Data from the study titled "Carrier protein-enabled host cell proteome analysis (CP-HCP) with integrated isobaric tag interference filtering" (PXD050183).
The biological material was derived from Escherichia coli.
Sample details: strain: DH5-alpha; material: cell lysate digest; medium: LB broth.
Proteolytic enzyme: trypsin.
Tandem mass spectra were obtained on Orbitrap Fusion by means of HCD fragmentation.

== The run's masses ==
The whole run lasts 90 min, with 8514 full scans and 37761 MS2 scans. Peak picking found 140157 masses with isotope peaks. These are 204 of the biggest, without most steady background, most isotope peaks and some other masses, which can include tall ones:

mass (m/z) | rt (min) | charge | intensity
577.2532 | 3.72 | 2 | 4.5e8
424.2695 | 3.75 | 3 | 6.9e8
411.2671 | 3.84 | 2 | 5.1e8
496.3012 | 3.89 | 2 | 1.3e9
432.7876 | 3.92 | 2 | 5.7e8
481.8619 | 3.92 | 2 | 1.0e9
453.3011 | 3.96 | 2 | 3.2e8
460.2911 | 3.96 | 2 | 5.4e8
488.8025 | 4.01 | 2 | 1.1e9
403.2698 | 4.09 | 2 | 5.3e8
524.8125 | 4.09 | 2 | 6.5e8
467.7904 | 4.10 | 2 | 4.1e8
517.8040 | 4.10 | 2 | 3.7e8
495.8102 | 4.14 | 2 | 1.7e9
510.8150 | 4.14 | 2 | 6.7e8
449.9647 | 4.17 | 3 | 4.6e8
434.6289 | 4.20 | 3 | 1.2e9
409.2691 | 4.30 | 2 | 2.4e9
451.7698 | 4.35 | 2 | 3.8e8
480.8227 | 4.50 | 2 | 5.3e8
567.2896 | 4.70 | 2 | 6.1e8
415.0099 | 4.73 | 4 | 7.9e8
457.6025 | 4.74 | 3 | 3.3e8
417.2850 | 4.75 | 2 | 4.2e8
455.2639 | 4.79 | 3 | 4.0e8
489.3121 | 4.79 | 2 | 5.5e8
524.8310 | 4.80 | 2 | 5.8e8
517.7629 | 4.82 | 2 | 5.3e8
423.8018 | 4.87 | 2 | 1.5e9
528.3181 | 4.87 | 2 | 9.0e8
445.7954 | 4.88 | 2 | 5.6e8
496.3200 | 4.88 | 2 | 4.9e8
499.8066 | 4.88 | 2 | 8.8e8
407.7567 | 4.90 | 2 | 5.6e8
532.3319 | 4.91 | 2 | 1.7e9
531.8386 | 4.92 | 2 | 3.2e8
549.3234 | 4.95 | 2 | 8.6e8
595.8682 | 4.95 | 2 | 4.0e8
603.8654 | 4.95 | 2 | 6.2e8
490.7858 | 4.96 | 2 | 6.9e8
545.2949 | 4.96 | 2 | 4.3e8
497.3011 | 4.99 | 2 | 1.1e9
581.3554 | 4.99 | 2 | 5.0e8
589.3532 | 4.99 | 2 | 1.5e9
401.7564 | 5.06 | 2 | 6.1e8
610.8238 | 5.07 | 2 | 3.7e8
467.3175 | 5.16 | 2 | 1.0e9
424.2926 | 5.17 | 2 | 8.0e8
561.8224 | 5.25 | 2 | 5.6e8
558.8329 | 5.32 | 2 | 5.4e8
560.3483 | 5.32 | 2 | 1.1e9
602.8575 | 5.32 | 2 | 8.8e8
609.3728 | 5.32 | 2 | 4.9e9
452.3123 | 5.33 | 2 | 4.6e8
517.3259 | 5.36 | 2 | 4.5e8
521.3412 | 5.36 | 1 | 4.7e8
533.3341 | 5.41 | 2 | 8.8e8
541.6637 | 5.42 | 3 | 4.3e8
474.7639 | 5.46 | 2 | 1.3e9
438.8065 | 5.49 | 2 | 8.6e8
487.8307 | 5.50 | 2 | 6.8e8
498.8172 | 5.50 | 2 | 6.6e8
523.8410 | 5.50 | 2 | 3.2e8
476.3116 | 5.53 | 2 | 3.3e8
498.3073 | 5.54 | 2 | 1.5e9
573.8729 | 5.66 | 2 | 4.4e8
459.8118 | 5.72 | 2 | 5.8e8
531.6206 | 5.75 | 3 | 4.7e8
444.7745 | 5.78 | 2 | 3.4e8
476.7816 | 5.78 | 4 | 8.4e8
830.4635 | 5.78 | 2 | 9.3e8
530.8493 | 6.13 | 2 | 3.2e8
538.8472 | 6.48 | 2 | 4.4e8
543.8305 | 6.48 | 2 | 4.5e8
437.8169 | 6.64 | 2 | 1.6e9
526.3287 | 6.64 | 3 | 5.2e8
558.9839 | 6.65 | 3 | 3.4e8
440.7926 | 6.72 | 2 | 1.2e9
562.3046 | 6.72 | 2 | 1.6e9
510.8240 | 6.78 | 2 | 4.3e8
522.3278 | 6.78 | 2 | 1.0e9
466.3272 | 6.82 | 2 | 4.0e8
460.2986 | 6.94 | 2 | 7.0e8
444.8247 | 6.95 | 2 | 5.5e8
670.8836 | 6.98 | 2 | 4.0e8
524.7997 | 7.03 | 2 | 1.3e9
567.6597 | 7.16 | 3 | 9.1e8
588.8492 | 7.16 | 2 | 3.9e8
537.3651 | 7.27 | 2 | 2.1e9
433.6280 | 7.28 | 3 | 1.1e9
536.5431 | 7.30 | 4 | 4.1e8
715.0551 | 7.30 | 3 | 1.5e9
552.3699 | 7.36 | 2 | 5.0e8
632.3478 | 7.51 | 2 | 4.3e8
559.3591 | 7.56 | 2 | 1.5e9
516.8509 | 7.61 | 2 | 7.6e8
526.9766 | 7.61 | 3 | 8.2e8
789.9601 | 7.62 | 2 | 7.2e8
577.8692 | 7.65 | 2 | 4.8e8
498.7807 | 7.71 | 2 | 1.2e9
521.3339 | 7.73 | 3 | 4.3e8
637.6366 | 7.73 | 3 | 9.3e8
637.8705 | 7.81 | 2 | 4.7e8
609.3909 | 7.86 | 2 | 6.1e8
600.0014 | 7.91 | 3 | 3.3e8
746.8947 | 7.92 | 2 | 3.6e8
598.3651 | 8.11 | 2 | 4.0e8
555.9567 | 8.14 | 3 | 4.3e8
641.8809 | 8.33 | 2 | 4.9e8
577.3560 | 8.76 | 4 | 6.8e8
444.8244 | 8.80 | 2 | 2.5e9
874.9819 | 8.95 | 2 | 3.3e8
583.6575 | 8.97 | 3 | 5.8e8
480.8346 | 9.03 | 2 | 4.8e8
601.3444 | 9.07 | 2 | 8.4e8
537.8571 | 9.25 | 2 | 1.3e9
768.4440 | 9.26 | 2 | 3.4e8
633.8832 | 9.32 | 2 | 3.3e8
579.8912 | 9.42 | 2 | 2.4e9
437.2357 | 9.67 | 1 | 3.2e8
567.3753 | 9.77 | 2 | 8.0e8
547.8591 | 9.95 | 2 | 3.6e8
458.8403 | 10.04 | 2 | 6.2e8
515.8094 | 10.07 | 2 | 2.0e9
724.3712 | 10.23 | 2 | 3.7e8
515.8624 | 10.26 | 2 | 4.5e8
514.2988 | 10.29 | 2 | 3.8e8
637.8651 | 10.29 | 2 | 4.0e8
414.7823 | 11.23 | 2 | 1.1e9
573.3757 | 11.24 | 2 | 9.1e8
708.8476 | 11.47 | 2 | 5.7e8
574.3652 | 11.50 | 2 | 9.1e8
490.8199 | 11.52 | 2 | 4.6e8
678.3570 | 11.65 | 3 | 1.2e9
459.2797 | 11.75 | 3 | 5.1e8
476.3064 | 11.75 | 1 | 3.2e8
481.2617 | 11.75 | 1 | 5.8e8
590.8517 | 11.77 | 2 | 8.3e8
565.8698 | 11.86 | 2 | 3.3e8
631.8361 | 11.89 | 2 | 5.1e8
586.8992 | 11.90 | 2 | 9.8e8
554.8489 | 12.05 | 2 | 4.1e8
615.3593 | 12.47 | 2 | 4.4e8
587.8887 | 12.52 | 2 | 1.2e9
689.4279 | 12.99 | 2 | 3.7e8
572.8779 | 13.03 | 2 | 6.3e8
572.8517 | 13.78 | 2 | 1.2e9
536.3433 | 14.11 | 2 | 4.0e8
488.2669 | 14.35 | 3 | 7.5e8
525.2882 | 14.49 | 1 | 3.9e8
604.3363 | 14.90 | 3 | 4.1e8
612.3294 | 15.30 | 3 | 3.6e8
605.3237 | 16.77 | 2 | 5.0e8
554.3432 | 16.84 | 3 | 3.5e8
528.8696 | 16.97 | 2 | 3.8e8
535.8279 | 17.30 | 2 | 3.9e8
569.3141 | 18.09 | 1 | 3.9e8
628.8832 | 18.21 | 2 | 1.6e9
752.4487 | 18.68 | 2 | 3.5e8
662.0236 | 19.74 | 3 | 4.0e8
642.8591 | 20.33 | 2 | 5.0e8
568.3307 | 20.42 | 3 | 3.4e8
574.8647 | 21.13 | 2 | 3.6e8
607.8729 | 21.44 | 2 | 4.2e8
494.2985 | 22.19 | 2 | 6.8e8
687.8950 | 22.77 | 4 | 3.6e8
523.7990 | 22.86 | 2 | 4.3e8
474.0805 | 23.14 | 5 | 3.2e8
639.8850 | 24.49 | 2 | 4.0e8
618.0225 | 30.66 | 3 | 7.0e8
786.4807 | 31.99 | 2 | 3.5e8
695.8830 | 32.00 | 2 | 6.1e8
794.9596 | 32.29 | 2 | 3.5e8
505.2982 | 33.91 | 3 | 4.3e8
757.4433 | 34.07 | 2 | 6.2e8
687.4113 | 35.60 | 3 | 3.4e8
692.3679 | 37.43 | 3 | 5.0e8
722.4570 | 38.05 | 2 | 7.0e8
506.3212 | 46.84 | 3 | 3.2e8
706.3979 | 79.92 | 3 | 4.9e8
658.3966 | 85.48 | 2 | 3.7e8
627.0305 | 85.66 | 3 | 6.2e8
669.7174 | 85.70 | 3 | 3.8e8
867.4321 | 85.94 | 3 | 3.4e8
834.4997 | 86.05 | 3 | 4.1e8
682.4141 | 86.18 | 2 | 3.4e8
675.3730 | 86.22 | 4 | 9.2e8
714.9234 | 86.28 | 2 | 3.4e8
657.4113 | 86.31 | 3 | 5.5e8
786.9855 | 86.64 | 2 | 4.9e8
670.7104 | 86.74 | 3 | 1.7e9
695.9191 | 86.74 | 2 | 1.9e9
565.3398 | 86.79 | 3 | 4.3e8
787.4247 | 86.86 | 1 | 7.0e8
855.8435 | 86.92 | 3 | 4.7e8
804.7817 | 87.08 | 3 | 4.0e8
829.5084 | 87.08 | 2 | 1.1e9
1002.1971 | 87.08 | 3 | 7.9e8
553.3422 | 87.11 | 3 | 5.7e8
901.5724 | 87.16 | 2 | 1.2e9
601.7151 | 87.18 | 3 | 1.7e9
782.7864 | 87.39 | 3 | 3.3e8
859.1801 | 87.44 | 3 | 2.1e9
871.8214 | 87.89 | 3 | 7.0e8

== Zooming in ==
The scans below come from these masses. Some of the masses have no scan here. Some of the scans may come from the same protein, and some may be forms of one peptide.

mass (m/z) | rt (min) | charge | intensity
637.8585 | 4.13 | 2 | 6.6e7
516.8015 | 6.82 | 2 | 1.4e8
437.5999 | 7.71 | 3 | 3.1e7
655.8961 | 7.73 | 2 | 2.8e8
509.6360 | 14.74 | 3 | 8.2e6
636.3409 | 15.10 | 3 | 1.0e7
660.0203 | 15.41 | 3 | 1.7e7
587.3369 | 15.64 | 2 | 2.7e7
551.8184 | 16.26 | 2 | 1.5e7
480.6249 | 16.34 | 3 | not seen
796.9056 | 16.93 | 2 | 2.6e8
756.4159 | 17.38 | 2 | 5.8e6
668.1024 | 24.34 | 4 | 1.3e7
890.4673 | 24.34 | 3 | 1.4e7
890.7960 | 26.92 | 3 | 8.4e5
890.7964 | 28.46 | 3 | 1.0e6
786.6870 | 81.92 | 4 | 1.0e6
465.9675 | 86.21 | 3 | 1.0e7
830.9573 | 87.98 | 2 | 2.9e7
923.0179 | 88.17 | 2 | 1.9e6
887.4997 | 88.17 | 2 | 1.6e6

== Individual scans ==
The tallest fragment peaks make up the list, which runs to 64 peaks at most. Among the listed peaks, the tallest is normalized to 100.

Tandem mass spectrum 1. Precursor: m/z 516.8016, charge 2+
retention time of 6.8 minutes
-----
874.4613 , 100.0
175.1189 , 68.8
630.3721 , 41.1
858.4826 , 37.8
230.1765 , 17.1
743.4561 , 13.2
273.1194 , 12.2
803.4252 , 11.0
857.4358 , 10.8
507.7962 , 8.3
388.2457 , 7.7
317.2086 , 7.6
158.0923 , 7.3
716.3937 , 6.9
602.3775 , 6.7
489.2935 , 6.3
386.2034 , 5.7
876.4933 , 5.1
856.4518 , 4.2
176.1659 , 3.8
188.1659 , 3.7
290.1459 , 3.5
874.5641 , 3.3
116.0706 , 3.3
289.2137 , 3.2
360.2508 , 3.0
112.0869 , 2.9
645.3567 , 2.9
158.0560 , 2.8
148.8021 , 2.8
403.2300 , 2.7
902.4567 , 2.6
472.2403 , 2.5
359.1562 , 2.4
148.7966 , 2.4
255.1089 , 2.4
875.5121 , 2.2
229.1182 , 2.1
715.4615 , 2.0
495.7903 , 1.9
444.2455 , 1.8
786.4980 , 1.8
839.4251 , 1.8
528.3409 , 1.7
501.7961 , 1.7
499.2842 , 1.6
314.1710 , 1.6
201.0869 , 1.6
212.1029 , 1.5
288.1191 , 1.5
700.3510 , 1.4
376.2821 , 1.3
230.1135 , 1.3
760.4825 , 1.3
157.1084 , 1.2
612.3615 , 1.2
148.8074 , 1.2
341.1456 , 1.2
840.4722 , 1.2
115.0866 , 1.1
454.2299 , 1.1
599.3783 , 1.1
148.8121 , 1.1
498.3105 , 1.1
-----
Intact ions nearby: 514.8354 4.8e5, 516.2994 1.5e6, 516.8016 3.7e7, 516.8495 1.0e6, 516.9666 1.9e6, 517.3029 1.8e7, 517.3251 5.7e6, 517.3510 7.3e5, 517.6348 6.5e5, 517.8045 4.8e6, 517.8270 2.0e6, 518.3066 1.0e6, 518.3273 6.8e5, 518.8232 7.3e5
Potential peptides:
1. [+229.1629]-SAEILDR	95%
Source protein: 2-dehydro-3-deoxy-D-gluconate 5-dehydrogenase (kduD, P37769)
Assigned peaks: {"imm R-17": 112.09, "y(1)-18": 157.11, "y(1)-17": 158.09, "y(1)": 175.12, "int(AE)": 201.09, "int(LD)": 229.12, "y(2)-17": 273.12, "y(2)": 290.15, "int(AEI)": 314.17, "y(3)-17": 386.20, "y(3)": 403.23, "y(4)-17": 499.28, "p-18(2+)": 507.80, "b(4)-18": 612.36, "b(4)": 630.37, "y(5)": 645.36, "y(6)": 716.39, "b(5)": 743.46, "b(6)-18": 840.47, "b(6)": 858.48}

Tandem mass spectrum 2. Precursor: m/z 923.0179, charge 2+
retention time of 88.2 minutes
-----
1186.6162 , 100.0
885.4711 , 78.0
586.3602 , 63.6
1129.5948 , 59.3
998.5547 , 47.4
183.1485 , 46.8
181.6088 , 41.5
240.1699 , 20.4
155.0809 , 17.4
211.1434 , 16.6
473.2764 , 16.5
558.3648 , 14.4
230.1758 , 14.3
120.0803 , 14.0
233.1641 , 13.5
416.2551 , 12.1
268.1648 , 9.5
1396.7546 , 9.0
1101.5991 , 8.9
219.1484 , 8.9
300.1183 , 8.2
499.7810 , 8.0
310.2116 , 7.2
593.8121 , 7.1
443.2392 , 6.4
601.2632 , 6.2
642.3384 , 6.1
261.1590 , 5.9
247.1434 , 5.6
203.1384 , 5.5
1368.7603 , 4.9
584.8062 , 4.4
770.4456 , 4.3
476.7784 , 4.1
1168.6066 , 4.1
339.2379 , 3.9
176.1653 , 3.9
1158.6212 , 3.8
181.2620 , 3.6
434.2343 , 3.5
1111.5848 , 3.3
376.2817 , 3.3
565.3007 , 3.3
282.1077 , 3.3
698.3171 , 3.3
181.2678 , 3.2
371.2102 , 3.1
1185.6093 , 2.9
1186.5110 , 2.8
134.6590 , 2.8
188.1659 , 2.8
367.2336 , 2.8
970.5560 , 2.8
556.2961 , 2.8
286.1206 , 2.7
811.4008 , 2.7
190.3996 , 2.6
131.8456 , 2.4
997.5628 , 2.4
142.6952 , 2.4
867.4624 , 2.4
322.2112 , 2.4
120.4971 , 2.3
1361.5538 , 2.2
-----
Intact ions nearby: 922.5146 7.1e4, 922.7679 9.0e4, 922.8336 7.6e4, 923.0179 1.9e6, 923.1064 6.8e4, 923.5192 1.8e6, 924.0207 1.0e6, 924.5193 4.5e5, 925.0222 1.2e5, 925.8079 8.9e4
Potential peptides:
1. [+229.1629]-WGLPSDLMGPIVFLA	99%
Source protein: 2-dehydro-3-deoxy-D-gluconate 5-dehydrogenase (kduD, P37769)
Assigned peaks: {"imm F": 120.08, "int(GP)": 155.08, "int(LP-28)": 183.15, "y(2)": 203.14, "int(LP)": 211.14, "int(VF-28)": 219.15, "int(FL-28)": 233.16, "int(VF)": 247.14, "int(FL)": 261.16, "int(GLP)": 268.16, "int(PSD-18)": 282.11, "int(MGP)": 286.12, "int(PSD)": 300.12, "int(PIV)": 310.21, "int(GPIV)": 367.23, "b(1)": 416.26, "b(2)": 473.28, "a(3)": 558.36, "b(3)": 586.36, "int(PSDLMG)": 601.26, "b(5)": 770.45, "b(6)-18": 867.46, "b(6)": 885.47, "a(7)": 970.56, "b(7)": 998.55, "a(8)": 1101.60, "b(8)-18": 1111.58, "b(8)": 1129.59, "a(9)": 1158.62, "b(9)-18": 1168.61, "b(9)": 1186.62, "a(11)": 1368.76, "b(11)": 1396.75}

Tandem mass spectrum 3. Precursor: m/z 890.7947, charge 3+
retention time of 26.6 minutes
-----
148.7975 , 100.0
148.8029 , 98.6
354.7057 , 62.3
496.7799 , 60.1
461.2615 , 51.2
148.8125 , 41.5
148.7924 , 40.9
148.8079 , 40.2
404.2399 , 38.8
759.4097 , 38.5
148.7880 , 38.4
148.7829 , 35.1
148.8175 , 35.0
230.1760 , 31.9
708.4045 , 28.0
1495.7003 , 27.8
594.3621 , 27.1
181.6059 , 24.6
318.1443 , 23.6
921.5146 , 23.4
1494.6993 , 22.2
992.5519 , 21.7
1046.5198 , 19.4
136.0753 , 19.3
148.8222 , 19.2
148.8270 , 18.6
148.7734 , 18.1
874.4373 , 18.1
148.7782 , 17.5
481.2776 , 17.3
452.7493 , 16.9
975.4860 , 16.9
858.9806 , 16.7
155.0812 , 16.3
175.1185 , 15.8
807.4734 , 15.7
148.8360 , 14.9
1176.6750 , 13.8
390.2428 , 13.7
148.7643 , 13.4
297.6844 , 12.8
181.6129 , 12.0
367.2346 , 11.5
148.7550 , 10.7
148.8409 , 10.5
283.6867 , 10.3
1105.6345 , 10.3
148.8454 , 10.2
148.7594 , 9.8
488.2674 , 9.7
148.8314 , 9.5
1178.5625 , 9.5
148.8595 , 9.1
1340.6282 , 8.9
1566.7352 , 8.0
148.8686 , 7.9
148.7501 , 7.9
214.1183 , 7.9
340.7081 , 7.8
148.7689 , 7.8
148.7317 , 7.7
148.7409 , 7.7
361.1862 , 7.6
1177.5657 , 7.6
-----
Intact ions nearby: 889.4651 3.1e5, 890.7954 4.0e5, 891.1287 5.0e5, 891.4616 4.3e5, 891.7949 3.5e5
Potential peptides:
1. [+229.1629]-HNINVNAIAPGYMATN[+0.9840]NTQQLR	90%
Source protein: 2-dehydro-3-deoxy-D-gluconate 5-dehydrogenase (kduD, P37769)
Assigned peaks: {"imm Y": 136.08, "int(PG)": 155.08, "y(1)": 175.12, "int(NV)": 214.12, "b(3)(2+)": 297.68, "int(PGY)": 318.14, "b(4)(2+)": 354.71, "b(1)": 367.23, "b(5)(2+)": 404.24, "b(6)-17(2+)": 452.75, "b(6)(2+)": 461.26, "b(2)": 481.28, "b(7)-17(2+)": 488.27, "b(7)(2+)": 496.78, "b(3)": 594.36, "b(4)": 708.40, "y(6)": 759.41, "b(5)": 807.47, "y(7)": 874.44, "b(6)": 921.51, "y(8)": 975.49, "b(7)": 992.55, "y(9)": 1046.52, "b(8)": 1105.63, "b(9)": 1176.68, "y(10)": 1177.57, "y(10) isotope": 1178.56, "y(11)": 1340.63, "y(13)": 1494.70, "y(13) isotope": 1495.70}

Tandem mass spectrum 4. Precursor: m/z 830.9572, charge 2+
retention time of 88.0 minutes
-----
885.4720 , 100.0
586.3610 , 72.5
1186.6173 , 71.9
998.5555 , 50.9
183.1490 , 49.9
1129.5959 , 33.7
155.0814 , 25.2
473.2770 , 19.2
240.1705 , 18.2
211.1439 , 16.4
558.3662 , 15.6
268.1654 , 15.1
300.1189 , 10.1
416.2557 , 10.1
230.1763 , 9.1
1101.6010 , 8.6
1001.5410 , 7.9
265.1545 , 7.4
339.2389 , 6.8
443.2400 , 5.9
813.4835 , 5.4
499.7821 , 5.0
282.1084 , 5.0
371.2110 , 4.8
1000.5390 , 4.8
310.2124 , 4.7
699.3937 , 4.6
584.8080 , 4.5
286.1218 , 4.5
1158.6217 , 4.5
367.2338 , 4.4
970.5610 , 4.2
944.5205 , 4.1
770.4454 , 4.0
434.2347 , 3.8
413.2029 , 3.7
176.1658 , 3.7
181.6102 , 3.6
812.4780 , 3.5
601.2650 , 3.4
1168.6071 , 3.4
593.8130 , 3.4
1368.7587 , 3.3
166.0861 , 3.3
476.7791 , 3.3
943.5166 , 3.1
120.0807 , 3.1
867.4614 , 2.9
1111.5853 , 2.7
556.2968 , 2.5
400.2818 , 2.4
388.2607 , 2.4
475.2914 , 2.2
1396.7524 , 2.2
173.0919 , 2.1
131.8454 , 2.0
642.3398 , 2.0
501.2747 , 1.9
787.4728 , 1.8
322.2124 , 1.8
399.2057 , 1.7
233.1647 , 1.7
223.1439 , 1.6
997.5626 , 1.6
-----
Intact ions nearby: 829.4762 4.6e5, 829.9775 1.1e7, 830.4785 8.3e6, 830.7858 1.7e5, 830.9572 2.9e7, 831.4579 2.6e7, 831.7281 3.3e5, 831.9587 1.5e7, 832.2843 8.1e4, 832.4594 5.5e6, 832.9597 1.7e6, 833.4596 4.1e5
Against scan 2, the neutral mass is about 184.12 Da lighter. Shared peaks include scan 2's b(2), b(3), b(5), b(6), b(7), b(8), b(9) and b(11).
Potential peptides:
1. [+229.1629]-WGLPSDLMGPIVF	99%
Source protein: 2-dehydro-3-deoxy-D-gluconate 5-dehydrogenase (kduD, P37769)
Assigned peaks: {"imm F": 120.08, "int(GP)": 155.08, "y(1)": 166.09, "int(LP-28)": 183.15, "int(LP)": 211.14, "y(2)": 265.15, "int(GLP)": 268.17, "int(PSD-18)": 282.11, "int(MGP)": 286.12, "int(PSD)": 300.12, "int(PIV)": 310.21, "int(GPIV)": 367.23, "a(1)": 388.26, "int(LMGP)": 399.21, "int(LPSD)": 413.20, "b(1)": 416.26, "b(2)": 473.28, "y(4)": 475.29, "a(3)": 558.37, "b(3)": 586.36, "int(PSDLMG)": 601.27, "b(5)": 770.45, "b(6)-18": 867.46, "b(6)": 885.47, "a(7)": 970.56, "b(7)": 998.56, "a(8)": 1101.60, "b(8)-18": 1111.59, "b(8)": 1129.60, "a(9)": 1158.62, "b(9)-18": 1168.61, "b(9)": 1186.62, "a(11)": 1368.76, "b(11)": 1396.75}

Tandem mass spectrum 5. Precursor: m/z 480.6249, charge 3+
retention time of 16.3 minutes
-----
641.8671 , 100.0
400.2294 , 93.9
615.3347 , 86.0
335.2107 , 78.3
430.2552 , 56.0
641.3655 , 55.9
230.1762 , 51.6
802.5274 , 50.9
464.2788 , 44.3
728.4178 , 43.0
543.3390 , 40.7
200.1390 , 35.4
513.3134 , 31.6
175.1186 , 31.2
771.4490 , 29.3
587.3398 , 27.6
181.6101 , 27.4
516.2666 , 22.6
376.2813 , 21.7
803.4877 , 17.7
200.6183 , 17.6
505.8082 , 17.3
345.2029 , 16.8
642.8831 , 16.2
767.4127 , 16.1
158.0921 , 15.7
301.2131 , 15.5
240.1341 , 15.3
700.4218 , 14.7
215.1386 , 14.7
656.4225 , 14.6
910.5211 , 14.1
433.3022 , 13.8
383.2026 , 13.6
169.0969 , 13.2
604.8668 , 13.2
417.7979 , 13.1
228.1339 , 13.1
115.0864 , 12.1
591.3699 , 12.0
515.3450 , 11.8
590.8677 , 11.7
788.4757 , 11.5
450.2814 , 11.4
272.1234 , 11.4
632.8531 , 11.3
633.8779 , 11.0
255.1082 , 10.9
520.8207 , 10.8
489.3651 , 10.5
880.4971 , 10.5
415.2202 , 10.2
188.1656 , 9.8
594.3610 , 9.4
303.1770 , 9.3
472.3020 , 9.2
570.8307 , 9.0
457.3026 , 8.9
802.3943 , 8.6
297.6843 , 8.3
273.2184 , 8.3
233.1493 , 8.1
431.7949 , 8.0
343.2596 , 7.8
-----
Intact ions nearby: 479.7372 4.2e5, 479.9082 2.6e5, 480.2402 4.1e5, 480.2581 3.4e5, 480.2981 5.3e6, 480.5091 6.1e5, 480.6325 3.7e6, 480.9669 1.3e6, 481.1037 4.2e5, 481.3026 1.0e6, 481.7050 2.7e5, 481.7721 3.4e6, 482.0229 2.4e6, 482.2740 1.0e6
Potential peptides:
1. [+229.1629]-AEILDRIPAGR	99%
Source protein: 2-dehydro-3-deoxy-D-gluconate 5-dehydrogenase (kduD, P37769)
Assigned peaks: {"y(1)-17": 158.09, "y(1)": 175.12, "y(4)(2+)": 200.62, "b(1)": 301.21, "y(3)": 303.18, "y(6)(2+)": 335.21, "y(4)-17": 383.20, "y(4)": 400.23, "b(2)": 430.26, "b(6)(2+)": 464.28, "y(9)(2+)": 505.81, "y(5)": 513.31, "a(3)": 515.35, "b(7)(2+)": 520.82, "b(3)": 543.34, "b(9)(2+)": 604.87, "b(4)": 656.42, "y(7)-17": 767.41, "b(5)": 771.45, "y(8)-17": 880.50, "b(6)-17": 910.52}

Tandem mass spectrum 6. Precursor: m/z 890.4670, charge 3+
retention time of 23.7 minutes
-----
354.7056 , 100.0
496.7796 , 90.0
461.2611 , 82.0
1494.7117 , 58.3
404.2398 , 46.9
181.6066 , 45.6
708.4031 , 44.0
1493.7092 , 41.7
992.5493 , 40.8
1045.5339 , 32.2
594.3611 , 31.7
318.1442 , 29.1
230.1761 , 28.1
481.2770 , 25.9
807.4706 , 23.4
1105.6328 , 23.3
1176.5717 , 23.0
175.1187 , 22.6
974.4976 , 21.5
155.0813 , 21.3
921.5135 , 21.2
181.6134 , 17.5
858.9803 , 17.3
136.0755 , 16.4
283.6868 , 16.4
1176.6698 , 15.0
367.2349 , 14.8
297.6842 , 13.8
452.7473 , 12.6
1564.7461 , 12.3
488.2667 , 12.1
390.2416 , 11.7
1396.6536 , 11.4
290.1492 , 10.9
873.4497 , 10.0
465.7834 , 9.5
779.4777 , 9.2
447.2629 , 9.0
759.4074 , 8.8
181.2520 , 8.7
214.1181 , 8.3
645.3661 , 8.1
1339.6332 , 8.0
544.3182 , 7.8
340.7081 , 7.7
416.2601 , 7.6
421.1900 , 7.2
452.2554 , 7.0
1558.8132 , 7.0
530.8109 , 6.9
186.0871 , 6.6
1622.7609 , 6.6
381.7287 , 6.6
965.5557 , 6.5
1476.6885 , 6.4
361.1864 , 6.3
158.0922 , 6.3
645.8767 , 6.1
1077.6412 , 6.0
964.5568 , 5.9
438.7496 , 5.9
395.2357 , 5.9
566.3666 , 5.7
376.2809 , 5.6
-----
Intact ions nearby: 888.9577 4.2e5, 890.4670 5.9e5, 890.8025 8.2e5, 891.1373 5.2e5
Relative to scan 3, the neutral mass is about 0.98 Da lighter. The peaks in common include that scan's b(6), b(6)(2+), b(7), b(7)(2+), b(8), b(9), y(1) and y(6). Moved by the same mass: scan 3's y(7) to 873.45, y(8) to 974.50, y(9) to 1045.53, y(10) to 1176.57, y(11) to 1339.63.
Potential peptides:
1. [+229.1629]-HNINVNAIAPGYMATNNTQQLR	99%
Source protein: 2-dehydro-3-deoxy-D-gluconate 5-dehydrogenase (kduD, P37769)
Assigned peaks: {"imm Y": 136.08, "int(PG)": 155.08, "y(1)-17": 158.09, "y(1)": 175.12, "int(NA)": 186.09, "int(NV)": 214.12, "b(3)(2+)": 297.68, "int(PGY)": 318.14, "b(4)(2+)": 354.71, "b(1)": 367.23, "b(5)-18(2+)": 395.24, "b(5)(2+)": 404.24, "y(3)": 416.26, "b(6)-18(2+)": 452.26, "b(6)-17(2+)": 452.75, "b(6)(2+)": 461.26, "b(2)": 481.28, "b(7)-17(2+)": 488.27, "b(7)(2+)": 496.78, "y(4)": 544.32, "a(3)": 566.37, "b(3)": 594.36, "y(5)": 645.37, "b(4)": 708.40, "y(6)": 759.41, "a(5)": 779.48, "b(5)": 807.47, "y(7)": 873.45, "b(6)": 921.51, "a(7)": 964.56, "a(7) isotope": 965.56, "y(8)": 974.50, "b(7)": 992.55, "y(9)": 1045.53, "a(8)": 1077.64, "b(8)": 1105.63, "y(10)": 1176.57, "b(9)": 1176.67, "y(11)": 1339.63, "y(12)": 1396.65, "y(13)-17": 1476.69, "y(13)": 1493.71, "y(13) isotope": 1494.71, "y(14)": 1564.75}

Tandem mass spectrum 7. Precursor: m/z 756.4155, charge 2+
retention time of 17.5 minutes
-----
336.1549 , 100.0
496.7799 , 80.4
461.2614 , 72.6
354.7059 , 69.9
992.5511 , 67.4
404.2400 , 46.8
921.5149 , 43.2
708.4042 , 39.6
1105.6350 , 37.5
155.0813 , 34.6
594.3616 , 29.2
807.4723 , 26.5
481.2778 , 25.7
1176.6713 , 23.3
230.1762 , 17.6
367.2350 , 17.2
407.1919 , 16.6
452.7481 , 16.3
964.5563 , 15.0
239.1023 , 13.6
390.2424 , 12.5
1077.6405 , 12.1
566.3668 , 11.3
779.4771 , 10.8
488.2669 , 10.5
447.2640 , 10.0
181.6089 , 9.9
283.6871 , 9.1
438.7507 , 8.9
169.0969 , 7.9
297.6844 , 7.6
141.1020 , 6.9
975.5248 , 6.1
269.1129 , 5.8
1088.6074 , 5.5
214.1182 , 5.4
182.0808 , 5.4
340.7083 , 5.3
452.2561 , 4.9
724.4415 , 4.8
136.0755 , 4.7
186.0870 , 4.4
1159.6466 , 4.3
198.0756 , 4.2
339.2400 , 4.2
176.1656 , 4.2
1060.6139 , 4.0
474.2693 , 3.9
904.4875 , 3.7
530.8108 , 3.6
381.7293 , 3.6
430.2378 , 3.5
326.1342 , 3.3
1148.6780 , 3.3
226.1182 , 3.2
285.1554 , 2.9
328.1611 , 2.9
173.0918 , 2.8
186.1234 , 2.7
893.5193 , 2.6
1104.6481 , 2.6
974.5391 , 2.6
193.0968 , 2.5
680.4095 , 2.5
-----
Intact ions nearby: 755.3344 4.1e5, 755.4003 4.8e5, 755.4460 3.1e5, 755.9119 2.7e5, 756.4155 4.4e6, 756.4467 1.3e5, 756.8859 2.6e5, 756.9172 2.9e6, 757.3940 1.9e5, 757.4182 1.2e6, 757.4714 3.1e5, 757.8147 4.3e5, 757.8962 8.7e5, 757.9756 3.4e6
Against scan 6, this peptide measures about 1157.56 Da lighter. Recurring here: scan 6's b(4), b(5), b(6), b(6)(2+), b(7), b(7)(2+), b(8) and b(9). Moved by the same mass: scan 6's y(13) to 336.15 (y(3) here), y(14) to 407.19 (y(4) here).
Potential peptides:
1. [+229.1629]-HNINVNAIAPGY	99%
Source protein: 2-dehydro-3-deoxy-D-gluconate 5-dehydrogenase (kduD, P37769)
Assigned peaks: {"imm Y": 136.08, "int(AP-28)": 141.10, "int(PG)": 155.08, "int(AP)": 169.10, "y(1)": 182.08, "int(NA)": 186.09, "int(NV-28)": 186.12, "int(NV)": 214.12, "int(APG)": 226.12, "y(2)": 239.10, "int(VNA)": 285.16, "int(NVN)": 328.16, "y(3)": 336.15, "a(1)": 339.24, "b(1)": 367.24, "y(4)": 407.19, "b(6)-18(2+)": 452.26, "b(6)-17(2+)": 452.75, "b(6)(2+)": 461.26, "b(2)": 481.28, "b(7)-17(2+)": 488.27, "b(7)(2+)": 496.78, "a(3)": 566.37, "b(3)": 594.36, "a(4)": 680.41, "b(4)": 708.40, "a(5)": 779.48, "b(5)": 807.47, "a(6)": 893.52, "b(6)-17": 904.49, "b(6)": 921.51, "a(7)": 964.56, "b(7)-18": 974.54, "b(7)-17": 975.52, "b(7)": 992.55, "a(8)": 1077.64, "b(8)-17": 1088.61, "b(8)": 1105.64, "a(9)": 1148.68, "b(9)-17": 1159.65, "b(9)": 1176.67}

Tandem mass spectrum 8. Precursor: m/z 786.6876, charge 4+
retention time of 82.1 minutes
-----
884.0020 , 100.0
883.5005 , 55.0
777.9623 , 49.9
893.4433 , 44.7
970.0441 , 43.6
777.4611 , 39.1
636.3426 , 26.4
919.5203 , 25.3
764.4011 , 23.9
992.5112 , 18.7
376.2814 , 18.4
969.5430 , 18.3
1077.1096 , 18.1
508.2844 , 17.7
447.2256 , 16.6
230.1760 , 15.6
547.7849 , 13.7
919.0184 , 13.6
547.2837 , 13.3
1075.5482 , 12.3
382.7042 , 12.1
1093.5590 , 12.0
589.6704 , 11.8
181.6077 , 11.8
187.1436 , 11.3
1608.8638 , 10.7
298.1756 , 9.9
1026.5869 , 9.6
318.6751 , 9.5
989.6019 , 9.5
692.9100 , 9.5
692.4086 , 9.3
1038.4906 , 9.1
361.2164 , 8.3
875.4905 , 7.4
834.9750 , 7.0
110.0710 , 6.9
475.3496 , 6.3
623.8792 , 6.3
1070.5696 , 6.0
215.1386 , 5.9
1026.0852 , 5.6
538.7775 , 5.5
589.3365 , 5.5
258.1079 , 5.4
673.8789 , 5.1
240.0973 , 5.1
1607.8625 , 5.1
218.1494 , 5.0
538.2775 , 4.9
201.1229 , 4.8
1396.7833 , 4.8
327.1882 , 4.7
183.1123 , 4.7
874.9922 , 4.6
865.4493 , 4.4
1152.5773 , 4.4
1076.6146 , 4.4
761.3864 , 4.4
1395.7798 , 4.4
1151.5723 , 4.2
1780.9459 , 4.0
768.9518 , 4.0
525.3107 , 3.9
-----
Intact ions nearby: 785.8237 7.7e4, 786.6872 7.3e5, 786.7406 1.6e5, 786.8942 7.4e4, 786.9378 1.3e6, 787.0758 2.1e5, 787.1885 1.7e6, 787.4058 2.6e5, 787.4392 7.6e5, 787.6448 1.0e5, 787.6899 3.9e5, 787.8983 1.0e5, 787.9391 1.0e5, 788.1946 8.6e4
Potential peptides: unknown

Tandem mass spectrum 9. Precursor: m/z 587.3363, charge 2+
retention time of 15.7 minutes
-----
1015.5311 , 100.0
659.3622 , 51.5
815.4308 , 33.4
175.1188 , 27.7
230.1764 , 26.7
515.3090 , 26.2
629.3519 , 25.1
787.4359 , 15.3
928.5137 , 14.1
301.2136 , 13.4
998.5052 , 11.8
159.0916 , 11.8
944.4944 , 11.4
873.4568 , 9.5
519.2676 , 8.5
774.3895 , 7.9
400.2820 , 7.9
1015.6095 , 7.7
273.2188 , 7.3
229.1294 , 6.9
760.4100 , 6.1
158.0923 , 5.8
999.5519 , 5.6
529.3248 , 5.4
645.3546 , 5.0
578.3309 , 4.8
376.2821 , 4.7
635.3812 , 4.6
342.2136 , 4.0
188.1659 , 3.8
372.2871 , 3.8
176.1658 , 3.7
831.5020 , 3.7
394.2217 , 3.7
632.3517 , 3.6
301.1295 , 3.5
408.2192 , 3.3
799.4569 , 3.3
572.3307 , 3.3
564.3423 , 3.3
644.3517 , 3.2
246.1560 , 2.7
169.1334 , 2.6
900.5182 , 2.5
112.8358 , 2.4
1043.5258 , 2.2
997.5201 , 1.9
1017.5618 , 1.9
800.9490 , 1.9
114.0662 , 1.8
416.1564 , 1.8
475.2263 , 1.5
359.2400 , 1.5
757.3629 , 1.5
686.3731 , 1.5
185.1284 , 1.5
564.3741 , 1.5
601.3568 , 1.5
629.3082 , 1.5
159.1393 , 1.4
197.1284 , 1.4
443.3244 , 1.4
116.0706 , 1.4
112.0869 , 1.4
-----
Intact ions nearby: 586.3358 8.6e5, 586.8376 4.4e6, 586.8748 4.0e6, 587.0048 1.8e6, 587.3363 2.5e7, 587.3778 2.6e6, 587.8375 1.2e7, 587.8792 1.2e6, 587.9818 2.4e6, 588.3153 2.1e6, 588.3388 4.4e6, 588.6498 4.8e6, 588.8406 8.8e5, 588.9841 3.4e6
Potential peptides:
1. [+229.1629]-AVDGGWLAR	99%
Source protein: 2-dehydro-3-deoxy-D-gluconate 5-dehydrogenase (kduD, P37769)
Assigned peaks: {"imm R-17": 112.09, "y(1)-17": 158.09, "imm W": 159.09, "y(1)": 175.12, "int(LA)": 185.13, "y(2)-17": 229.13, "y(2)": 246.16, "a(1)": 273.22, "int(GGW)": 301.13, "b(1)": 301.21, "y(3)-17": 342.21, "y(3)": 359.24, "a(2)": 372.29, "b(2)": 400.28, "int(DGGW)": 416.16, "b(3)": 515.31, "b(4)": 572.33, "p-18(2+)": 578.33, "a(5)": 601.36, "b(5)": 629.35, "y(6)": 659.36, "y(7)-17": 757.36, "y(7)": 774.39, "a(6)": 787.44, "b(6)": 815.43, "y(8)": 873.46, "a(7)": 900.52, "b(7)": 928.51, "b(8)": 999.55}

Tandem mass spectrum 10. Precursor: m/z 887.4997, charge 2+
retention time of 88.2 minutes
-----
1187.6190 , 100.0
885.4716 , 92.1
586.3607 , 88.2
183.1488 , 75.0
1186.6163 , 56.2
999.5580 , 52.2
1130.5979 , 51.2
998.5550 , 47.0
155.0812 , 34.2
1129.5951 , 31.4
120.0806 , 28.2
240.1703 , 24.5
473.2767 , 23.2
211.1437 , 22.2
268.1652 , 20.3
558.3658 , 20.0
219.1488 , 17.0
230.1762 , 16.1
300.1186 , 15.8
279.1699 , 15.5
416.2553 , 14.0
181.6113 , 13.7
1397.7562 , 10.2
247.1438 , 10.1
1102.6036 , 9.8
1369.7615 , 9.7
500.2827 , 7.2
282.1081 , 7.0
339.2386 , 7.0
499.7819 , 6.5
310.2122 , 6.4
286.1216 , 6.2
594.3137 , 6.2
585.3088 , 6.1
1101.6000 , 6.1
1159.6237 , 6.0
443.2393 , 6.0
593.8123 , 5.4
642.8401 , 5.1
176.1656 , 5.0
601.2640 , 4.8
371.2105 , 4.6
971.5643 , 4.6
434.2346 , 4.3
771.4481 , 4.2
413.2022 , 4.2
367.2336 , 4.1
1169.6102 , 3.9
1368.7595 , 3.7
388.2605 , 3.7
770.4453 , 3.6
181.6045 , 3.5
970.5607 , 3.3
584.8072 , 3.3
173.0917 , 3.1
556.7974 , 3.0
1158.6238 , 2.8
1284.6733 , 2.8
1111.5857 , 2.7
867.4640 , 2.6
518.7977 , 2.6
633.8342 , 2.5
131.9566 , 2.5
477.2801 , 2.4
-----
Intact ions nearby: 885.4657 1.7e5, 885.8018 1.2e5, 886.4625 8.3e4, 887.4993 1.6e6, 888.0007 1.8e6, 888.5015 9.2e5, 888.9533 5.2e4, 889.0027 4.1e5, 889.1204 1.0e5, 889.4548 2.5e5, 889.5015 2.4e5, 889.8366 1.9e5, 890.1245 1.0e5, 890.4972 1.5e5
Relative to scan 2, this peptide measures about 71.04 Da lighter. Recurring here: scan 2's b(1), b(2), b(3), b(5), b(6), b(7), b(8) and b(9).
Potential peptides:
1. [+229.1629]-WGLPSDLMGPIVFL	99%
Source protein: 2-dehydro-3-deoxy-D-gluconate 5-dehydrogenase (kduD, P37769)
Assigned peaks: {"imm F": 120.08, "int(GP)": 155.08, "int(LP-28)": 183.15, "int(LP)": 211.14, "int(VF-28)": 219.15, "int(VF)": 247.14, "int(GLP)": 268.17, "y(2)": 279.17, "int(PSD-18)": 282.11, "int(MGP)": 286.12, "int(PSD)": 300.12, "int(PIV)": 310.21, "int(GPIV)": 367.23, "a(1)": 388.26, "int(LPSD)": 413.20, "b(1)": 416.26, "b(2)": 473.28, "a(3)": 558.37, "b(3)": 586.36, "int(PSDLMG)": 601.26, "b(5)": 770.45, "b(6)-18": 867.46, "b(6)": 885.47, "a(7)": 970.56, "b(7)": 998.56, "b(7) isotope": 999.56, "a(8)": 1101.60, "b(8)-18": 1111.59, "b(8)": 1129.60, "a(9)": 1158.62, "b(9)": 1186.62}

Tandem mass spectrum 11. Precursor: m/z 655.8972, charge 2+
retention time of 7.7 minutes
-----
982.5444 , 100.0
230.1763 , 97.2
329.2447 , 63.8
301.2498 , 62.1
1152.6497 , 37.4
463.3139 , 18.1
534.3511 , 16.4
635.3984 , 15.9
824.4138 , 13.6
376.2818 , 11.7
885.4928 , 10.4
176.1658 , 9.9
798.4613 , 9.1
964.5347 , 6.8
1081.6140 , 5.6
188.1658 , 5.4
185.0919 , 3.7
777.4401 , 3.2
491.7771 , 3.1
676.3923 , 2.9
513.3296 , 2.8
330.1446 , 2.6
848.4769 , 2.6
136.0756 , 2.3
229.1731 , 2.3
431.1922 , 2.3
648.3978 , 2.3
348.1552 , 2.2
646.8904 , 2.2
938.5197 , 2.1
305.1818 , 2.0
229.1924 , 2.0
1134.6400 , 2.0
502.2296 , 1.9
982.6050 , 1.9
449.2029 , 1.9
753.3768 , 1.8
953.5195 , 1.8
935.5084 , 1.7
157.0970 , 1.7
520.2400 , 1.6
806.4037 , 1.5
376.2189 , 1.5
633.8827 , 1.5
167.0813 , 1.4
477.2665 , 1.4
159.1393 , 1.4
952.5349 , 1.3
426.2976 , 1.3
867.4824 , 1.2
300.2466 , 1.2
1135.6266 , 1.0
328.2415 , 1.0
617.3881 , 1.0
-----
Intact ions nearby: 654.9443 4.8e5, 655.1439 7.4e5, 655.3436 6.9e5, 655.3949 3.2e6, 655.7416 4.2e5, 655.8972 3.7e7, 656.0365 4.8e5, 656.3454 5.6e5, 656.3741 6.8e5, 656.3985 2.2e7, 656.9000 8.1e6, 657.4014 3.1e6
Potential peptides:
1. [+229.1629]-VPSYTASK[+229.1629]	99%
Source protein: 2-dehydro-3-deoxy-D-gluconate 5-dehydrogenase (kduD, P37769)
Assigned peaks: {"imm Y": 136.08, "int(PS-28)": 157.10, "int(PS-18)": 167.08, "int(PS)": 185.09, "a(1)": 301.25, "b(1)": 329.24, "int(PSY-18)": 330.14, "int(PSY)": 348.16, "y(1)": 376.28, "b(2)": 426.30, "y(2)": 463.31, "y(7)(2+)": 491.78, "b(3)": 513.33, "y(3)": 534.35, "y(4)-18": 617.39, "y(4)": 635.40, "p-18(2+)": 646.89, "a(4)": 648.40, "b(4)": 676.39, "b(5)": 777.44, "y(5)": 798.46, "b(6)": 848.48, "y(6)-18": 867.48, "y(6)": 885.49, "b(7)": 935.51, "y(7)-18": 964.53, "y(7)": 982.54}

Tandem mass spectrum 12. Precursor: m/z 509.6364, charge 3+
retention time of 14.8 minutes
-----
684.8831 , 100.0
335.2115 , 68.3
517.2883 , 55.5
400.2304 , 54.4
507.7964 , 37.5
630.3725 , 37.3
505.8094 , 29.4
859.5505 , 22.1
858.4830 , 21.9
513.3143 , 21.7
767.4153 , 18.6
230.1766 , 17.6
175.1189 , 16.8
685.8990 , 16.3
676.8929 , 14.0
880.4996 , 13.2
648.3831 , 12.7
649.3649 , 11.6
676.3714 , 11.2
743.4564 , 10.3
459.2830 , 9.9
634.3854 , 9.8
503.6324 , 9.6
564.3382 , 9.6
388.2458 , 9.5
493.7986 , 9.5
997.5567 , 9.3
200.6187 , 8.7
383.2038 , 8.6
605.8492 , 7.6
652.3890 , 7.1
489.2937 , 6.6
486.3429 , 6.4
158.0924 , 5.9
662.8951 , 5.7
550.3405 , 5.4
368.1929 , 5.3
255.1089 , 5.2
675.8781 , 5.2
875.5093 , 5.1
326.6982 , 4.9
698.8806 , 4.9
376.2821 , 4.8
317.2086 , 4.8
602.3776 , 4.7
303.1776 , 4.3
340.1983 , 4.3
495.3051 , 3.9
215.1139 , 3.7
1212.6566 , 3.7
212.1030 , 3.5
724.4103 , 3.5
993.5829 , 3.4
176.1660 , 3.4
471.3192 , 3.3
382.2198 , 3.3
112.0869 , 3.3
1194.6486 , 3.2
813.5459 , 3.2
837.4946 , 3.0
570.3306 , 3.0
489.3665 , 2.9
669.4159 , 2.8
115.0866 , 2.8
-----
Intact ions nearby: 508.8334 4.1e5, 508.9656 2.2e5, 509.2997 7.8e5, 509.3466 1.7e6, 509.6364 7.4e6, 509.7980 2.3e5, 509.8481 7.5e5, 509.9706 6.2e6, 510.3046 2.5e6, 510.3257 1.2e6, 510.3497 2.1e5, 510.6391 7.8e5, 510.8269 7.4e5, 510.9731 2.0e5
Against scan 5, the neutral mass is about 87.03 Da heavier. Shared peaks include that scan's y(1), y(3), y(4), y(4)(2+), y(5), y(6)(2+) and y(9)(2+). Shifted by that mass, divided by the ion's charge: that scan's b(3) to 630.37 (b(4) here), b(4) to 743.46 (b(5) here), b(5) to 858.48 (b(6) here), b(6)(2+) to 507.80 (b(7)(2+) here), b(7)(2+) to 564.34 (b(8)(2+) here).
Potential peptides:
1. [+229.1629]-SAEILDRIPAGR	99%
Source protein: 2-dehydro-3-deoxy-D-gluconate 5-dehydrogenase (kduD, P37769)
Assigned peaks: {"imm R-17": 112.09, "y(1)-17": 158.09, "y(1)": 175.12, "y(4)(2+)": 200.62, "y(2)-17": 215.11, "y(3)": 303.18, "y(6)-17(2+)": 326.70, "y(6)(2+)": 335.21, "y(4)-18": 382.22, "y(4)-17": 383.20, "y(4)": 400.23, "p-18(3+)": 503.63, "y(9)(2+)": 505.81, "b(7)(2+)": 507.80, "y(5)": 513.31, "b(8)(2+)": 564.34, "y(10)(2+)": 570.33, "y(11)(2+)": 605.85, "b(4)": 630.37, "b(10)(2+)": 648.38, "y(6)-17": 652.39, "y(6)": 669.42, "b(11)(2+)": 676.89, "b(5)": 743.46, "y(7)-17": 767.42, "b(6)": 858.48, "y(8)-17": 880.50, "y(9)-17": 993.58, "b(7)-17": 997.56}

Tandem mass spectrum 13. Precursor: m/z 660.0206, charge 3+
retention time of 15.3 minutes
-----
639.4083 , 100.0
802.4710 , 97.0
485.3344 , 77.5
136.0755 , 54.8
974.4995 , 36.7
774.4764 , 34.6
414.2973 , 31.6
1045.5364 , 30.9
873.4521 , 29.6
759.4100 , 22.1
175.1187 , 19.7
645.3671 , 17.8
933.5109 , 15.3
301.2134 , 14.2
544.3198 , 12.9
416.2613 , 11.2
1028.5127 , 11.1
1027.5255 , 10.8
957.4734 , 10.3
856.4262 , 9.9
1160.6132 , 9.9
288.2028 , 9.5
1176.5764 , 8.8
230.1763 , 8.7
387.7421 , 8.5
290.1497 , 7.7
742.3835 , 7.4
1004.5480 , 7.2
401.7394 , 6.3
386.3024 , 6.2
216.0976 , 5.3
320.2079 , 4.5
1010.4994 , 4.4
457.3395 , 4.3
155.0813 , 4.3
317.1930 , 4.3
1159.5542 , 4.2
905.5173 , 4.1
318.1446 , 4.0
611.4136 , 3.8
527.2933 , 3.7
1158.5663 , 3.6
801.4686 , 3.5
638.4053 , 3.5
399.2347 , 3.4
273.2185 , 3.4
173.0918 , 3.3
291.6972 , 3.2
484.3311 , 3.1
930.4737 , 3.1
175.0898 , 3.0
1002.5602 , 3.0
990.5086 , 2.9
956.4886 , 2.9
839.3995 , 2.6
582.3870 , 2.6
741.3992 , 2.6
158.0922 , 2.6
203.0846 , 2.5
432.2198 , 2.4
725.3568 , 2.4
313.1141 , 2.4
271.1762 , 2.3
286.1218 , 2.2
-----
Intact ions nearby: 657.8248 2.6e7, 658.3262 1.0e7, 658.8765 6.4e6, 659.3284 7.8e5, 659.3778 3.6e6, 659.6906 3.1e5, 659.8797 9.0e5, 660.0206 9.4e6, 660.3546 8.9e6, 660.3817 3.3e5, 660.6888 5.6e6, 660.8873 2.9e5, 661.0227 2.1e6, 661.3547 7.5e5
Compared with scan 6, this peptide measures about 691.34 Da lighter. Shared peaks include that scan's y(3), y(4), y(5), y(6), y(7), y(8), y(9) and y(10).
Potential peptides:
1. [+229.1629]-AIAPGYMATNNTQQLR	99%
Source protein: 2-dehydro-3-deoxy-D-gluconate 5-dehydrogenase (kduD, P37769)
Assigned peaks: {"imm Y": 136.08, "int(PG)": 155.08, "y(1)-17": 158.09, "int(AT)": 173.09, "int(MA-28)": 175.09, "y(1)": 175.12, "int(MA)": 203.08, "int(TN)": 216.10, "y(2)-17": 271.18, "y(2)": 288.20, "int(PGY)": 318.14, "y(3)-17": 399.23, "y(3)": 416.26, "y(4)-17": 527.29, "y(4)": 544.32, "b(5)": 639.41, "y(5)": 645.37, "y(6)-18": 741.40, "y(6)-17": 742.38, "y(6)": 759.41, "b(6)": 802.47, "y(7)-17": 856.43, "y(7)": 873.45, "a(7)": 905.52, "b(7)": 933.51, "y(8)-18": 956.49, "y(8)-17": 957.47, "y(8)": 974.50, "b(8)": 1004.55, "y(9)-18": 1027.53, "y(9)-17": 1028.51, "y(9)": 1045.54, "y(10)-18": 1158.57, "y(10)-17": 1159.55, "y(10)": 1176.58}

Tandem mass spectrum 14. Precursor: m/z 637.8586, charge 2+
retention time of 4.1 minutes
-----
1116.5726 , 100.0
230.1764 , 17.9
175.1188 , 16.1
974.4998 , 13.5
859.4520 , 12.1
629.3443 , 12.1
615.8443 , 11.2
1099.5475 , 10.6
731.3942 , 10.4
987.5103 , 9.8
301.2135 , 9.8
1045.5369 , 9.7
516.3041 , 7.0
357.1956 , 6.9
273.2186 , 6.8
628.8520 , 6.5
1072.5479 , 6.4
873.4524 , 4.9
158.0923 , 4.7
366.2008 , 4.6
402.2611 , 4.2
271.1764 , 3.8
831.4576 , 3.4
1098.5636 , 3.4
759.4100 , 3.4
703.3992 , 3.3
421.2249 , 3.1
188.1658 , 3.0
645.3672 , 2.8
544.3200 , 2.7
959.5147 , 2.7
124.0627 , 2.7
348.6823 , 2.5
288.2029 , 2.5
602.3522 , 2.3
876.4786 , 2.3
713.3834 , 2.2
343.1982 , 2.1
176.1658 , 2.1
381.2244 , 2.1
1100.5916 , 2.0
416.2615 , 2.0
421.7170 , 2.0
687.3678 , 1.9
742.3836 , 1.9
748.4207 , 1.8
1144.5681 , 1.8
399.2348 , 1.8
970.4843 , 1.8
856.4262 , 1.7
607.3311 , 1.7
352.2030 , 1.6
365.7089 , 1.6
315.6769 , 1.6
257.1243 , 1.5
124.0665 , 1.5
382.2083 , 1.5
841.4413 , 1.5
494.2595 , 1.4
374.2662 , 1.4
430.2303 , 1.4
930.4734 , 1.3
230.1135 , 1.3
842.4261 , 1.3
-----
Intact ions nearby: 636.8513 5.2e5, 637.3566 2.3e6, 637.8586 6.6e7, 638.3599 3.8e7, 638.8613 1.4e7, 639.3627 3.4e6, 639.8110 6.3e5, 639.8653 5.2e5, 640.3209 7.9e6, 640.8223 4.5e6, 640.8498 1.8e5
Compared with scan 13, this peptide measures about 703.34 Da lighter. Shared peaks include scan 13's y(1), y(2), y(3), y(4), y(5), y(6), y(7) and y(8).
Potential peptides:
1. [+229.1629]-ATNNTQQLR	99%
Source protein: 2-dehydro-3-deoxy-D-gluconate 5-dehydrogenase (kduD, P37769)
Assigned peaks: {"y(1)-17": 158.09, "y(1)": 175.12, "y(2)-17": 271.18, "y(2)": 288.20, "y(3)-17": 399.23, "y(3)": 416.26, "y(4)": 544.32, "p-18(2+)": 628.85, "p-17(2+)": 629.34, "y(5)": 645.37, "b(5)-18": 713.38, "b(5)": 731.39, "y(6)-17": 742.38, "y(6)": 759.41, "a(6)": 831.46, "b(6)-18": 841.44, "b(6)-17": 842.43, "y(7)-17": 856.43, "b(6)": 859.45, "y(7)": 873.45, "a(7)": 959.51, "b(7)-17": 970.48, "y(8)": 974.50, "b(7)": 987.51, "b(8)": 1100.59}

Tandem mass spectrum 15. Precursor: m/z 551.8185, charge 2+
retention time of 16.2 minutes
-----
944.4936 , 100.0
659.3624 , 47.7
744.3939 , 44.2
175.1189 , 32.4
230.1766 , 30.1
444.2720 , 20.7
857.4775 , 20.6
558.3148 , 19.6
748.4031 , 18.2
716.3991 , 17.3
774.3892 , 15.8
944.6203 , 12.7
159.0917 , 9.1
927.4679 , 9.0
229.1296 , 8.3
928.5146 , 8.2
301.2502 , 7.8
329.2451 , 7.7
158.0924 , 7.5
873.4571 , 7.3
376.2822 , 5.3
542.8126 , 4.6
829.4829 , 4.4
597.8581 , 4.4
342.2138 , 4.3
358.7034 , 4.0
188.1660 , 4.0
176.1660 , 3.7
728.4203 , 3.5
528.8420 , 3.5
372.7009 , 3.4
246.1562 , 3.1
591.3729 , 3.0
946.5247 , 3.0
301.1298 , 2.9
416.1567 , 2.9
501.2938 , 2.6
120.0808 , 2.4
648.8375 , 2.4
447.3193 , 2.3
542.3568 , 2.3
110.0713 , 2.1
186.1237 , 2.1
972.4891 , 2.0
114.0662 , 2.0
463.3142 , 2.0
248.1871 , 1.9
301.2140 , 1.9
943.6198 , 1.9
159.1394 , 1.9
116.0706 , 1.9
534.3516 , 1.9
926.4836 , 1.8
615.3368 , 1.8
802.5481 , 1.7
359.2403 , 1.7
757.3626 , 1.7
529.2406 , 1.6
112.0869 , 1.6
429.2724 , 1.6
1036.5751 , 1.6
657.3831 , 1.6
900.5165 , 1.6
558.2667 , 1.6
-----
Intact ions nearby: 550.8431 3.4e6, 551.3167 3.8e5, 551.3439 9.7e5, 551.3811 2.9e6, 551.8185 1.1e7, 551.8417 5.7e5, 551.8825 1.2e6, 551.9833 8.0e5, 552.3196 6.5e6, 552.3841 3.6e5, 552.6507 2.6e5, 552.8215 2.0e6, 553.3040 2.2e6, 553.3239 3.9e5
Relative to scan 9, the neutral mass is about 71.04 Da lighter. Recurring here: that scan's y(1), y(2), y(3), y(6) and y(7). Moved by the same mass: that scan's b(2) to 329.25 (b(1) here), b(3) to 444.27 (b(2) here), b(4) to 501.29 (b(3) here), b(5) to 558.31 (b(4) here), b(6) to 744.39 (b(5) here).
Potential peptides:
1. [+229.1629]-VDGGWLAR	99%
Source protein: 2-dehydro-3-deoxy-D-gluconate 5-dehydrogenase (kduD, P37769)
Assigned peaks: {"imm R-17": 112.09, "y(1)-17": 158.09, "imm W": 159.09, "y(1)": 175.12, "y(2)-17": 229.13, "y(2)": 246.16, "int(GGW)": 301.13, "a(1)": 301.25, "b(1)": 329.25, "y(3)-17": 342.21, "y(3)": 359.24, "int(DGGW)": 416.16, "b(2)": 444.27, "b(3)": 501.29, "p-18(2+)": 542.81, "b(4)": 558.31, "y(6)": 659.36, "a(5)": 716.40, "b(5)": 744.39, "y(7)-17": 757.36, "y(7)": 774.39, "a(6)": 829.48, "b(6)": 857.48, "a(7)": 900.52, "b(7)": 928.51}

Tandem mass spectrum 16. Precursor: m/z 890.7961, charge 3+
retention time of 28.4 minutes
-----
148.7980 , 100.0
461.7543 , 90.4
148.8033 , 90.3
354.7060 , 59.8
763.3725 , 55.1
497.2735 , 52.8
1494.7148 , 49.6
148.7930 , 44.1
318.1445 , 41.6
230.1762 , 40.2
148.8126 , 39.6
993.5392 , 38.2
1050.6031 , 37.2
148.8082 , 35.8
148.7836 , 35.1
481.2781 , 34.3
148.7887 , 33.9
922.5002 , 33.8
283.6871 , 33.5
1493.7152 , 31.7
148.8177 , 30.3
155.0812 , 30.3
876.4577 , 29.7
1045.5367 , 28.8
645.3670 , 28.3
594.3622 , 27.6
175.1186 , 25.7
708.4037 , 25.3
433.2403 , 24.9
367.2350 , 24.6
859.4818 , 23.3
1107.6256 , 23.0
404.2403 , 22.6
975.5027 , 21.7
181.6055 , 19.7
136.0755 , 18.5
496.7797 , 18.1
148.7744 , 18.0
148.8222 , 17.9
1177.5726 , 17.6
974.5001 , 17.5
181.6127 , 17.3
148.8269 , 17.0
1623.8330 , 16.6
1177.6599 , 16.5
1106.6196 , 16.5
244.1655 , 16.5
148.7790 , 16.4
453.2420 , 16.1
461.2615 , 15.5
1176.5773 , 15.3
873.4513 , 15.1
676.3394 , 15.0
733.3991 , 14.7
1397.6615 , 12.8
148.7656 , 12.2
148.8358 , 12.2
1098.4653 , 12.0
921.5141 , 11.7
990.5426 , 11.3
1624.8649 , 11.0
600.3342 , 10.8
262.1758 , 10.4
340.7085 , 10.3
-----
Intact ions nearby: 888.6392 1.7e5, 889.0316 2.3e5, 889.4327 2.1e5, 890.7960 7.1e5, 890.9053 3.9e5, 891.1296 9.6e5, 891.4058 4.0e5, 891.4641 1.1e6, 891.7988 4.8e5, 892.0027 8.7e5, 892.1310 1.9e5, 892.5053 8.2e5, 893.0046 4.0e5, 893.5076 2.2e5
The same precursor as scan 3, but 2 min later. A modification may sit on another residue here, which would move the fragments between the two sites. Shared peaks include scan 3's b(1), b(2), b(3), b(4), b(4)(2+), b(5)(2+) and y(1).
Potential peptides:
1. [+229.1629]-HNINVN[+0.9840]AIAPGYMATNNTQQLR	99%
Source protein: 2-dehydro-3-deoxy-D-gluconate 5-dehydrogenase (kduD, P37769)
Assigned peaks: {"imm Y": 136.08, "y(1)": 175.12, "int(PGY)": 318.14, "b(4)(2+)": 354.71, "b(1)": 367.24, "b(5)(2+)": 404.24, "b(6)-17(2+)": 453.24, "b(6)(2+)": 461.75, "b(2)": 481.28, "b(7)(2+)": 497.27, "b(3)": 594.36, "y(5)": 645.37, "b(4)": 708.40, "y(7)": 873.45, "b(6)": 922.50, "y(8)": 974.50, "b(7)-18": 975.50, "b(7)": 993.54, "y(9)": 1045.54, "b(8)": 1106.62, "y(10)": 1176.58, "y(10) isotope": 1177.57, "b(9)": 1177.66, "y(13)": 1493.72, "y(13) isotope": 1494.71}

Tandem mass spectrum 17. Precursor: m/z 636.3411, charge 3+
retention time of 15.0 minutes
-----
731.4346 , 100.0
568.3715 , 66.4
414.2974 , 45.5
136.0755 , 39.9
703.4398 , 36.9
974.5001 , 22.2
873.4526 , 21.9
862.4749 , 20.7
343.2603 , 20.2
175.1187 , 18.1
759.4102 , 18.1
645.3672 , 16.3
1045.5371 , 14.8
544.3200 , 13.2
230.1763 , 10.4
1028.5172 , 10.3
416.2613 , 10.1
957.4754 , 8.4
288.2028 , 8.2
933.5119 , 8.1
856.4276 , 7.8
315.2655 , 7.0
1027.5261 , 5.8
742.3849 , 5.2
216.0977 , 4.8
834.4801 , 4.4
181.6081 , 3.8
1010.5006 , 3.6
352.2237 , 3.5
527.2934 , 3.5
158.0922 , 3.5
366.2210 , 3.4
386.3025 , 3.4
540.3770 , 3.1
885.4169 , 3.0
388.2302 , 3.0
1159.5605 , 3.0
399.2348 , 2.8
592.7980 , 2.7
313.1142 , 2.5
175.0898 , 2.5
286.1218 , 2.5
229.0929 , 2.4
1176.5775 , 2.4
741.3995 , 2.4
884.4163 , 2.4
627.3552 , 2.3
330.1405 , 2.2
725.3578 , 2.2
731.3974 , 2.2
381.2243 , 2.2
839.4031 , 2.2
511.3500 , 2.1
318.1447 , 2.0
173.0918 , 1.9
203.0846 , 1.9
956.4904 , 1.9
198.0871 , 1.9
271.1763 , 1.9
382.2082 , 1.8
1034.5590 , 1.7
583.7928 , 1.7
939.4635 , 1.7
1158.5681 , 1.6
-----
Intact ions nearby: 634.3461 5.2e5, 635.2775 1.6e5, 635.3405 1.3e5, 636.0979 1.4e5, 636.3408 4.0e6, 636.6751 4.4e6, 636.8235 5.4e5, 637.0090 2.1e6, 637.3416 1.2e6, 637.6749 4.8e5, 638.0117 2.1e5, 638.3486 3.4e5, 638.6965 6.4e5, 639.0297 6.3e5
Relative to scan 13, this peptide measures about 71.04 Da lighter. Recurring here: that scan's y(3), y(4), y(5), y(6), y(7), y(8), y(9) and y(10). Shifted by that mass: scan 13's b(6) to 731.43 (b(5) here), b(7) to 862.47 (b(6) here), b(8) to 933.51 (b(7) here).
Potential peptides:
1. [+229.1629]-IAPGYMATNNTQQLR	99%
Source protein: 2-dehydro-3-deoxy-D-gluconate 5-dehydrogenase (kduD, P37769)
Assigned peaks: {"imm Y": 136.08, "y(1)-17": 158.09, "int(AT)": 173.09, "int(MA-28)": 175.09, "y(1)": 175.12, "int(TN-18)": 198.09, "int(MA)": 203.08, "int(TN)": 216.10, "int(NN)": 229.09, "y(2)-17": 271.18, "y(2)": 288.20, "int(PGY)": 318.14, "int(TNN)": 330.14, "y(3)-17": 399.23, "y(3)": 416.26, "y(4)-17": 527.29, "y(4)": 544.32, "y(5)-18": 627.36, "y(5)": 645.37, "b(5)": 731.43, "y(6)-18": 741.40, "y(6)-17": 742.38, "y(6)": 759.41, "y(7)-17": 856.43, "b(6)": 862.47, "y(7)": 873.45, "b(7)": 933.51, "y(8)-18": 956.49, "y(8)-17": 957.48, "y(8)": 974.50, "y(9)-18": 1027.53, "y(9)-17": 1028.52, "b(8)": 1034.56, "y(9)": 1045.54, "y(10)-18": 1158.57, "y(10)-17": 1159.56, "y(10)": 1176.58}

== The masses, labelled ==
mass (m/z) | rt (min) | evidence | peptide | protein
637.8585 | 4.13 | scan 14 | [+229.1629]-ATNNTQQLR | kduD
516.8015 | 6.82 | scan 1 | [+229.1629]-SAEILDR | kduD
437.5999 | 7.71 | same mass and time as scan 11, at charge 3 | [+229.1629]-VPSYTASK[+229.1629] | kduD
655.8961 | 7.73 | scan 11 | [+229.1629]-VPSYTASK[+229.1629] | kduD
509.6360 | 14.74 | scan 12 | [+229.1629]-SAEILDRIPAGR | kduD
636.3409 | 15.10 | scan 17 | [+229.1629]-IAPGYMATNNTQQLR | kduD
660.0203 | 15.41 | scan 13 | [+229.1629]-AIAPGYMATNNTQQLR | kduD
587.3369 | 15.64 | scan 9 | [+229.1629]-AVDGGWLAR | kduD
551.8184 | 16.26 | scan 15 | [+229.1629]-VDGGWLAR | kduD
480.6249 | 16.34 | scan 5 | [+229.1629]-AEILDRIPAGR | kduD
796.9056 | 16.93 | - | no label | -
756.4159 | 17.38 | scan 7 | [+229.1629]-HNINVNAIAPGY | kduD
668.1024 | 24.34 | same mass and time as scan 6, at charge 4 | [+229.1629]-HNINVNAIAPGYMATNNTQQLR | kduD
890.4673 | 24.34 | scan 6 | [+229.1629]-HNINVNAIAPGYMATNNTQQLR | kduD
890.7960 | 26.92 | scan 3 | [+229.1629]-HNINVNAIAPGYMATN[+0.9840]NTQQLR | kduD
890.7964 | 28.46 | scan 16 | [+229.1629]-HNINVN[+0.9840]AIAPGYMATNNTQQLR | kduD
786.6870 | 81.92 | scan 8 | no label | -
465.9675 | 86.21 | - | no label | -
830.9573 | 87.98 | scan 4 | [+229.1629]-WGLPSDLMGPIVF | kduD
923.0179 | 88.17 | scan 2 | [+229.1629]-WGLPSDLMGPIVFLA | kduD
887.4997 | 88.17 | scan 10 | [+229.1629]-WGLPSDLMGPIVFL | kduD

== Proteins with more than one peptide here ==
- Scans 1, 2, 3, 4, 5, 6, 7, 9, 10, 11, 12, 13, 14, 15, 16 and 17: 14 peptides of 2-dehydro-3-deoxy-D-gluconate 5-dehydrogenase (kduD, P37769). These scans cover residues 155-162, 179-200, 206-232 and 245-253 of its 253 residues.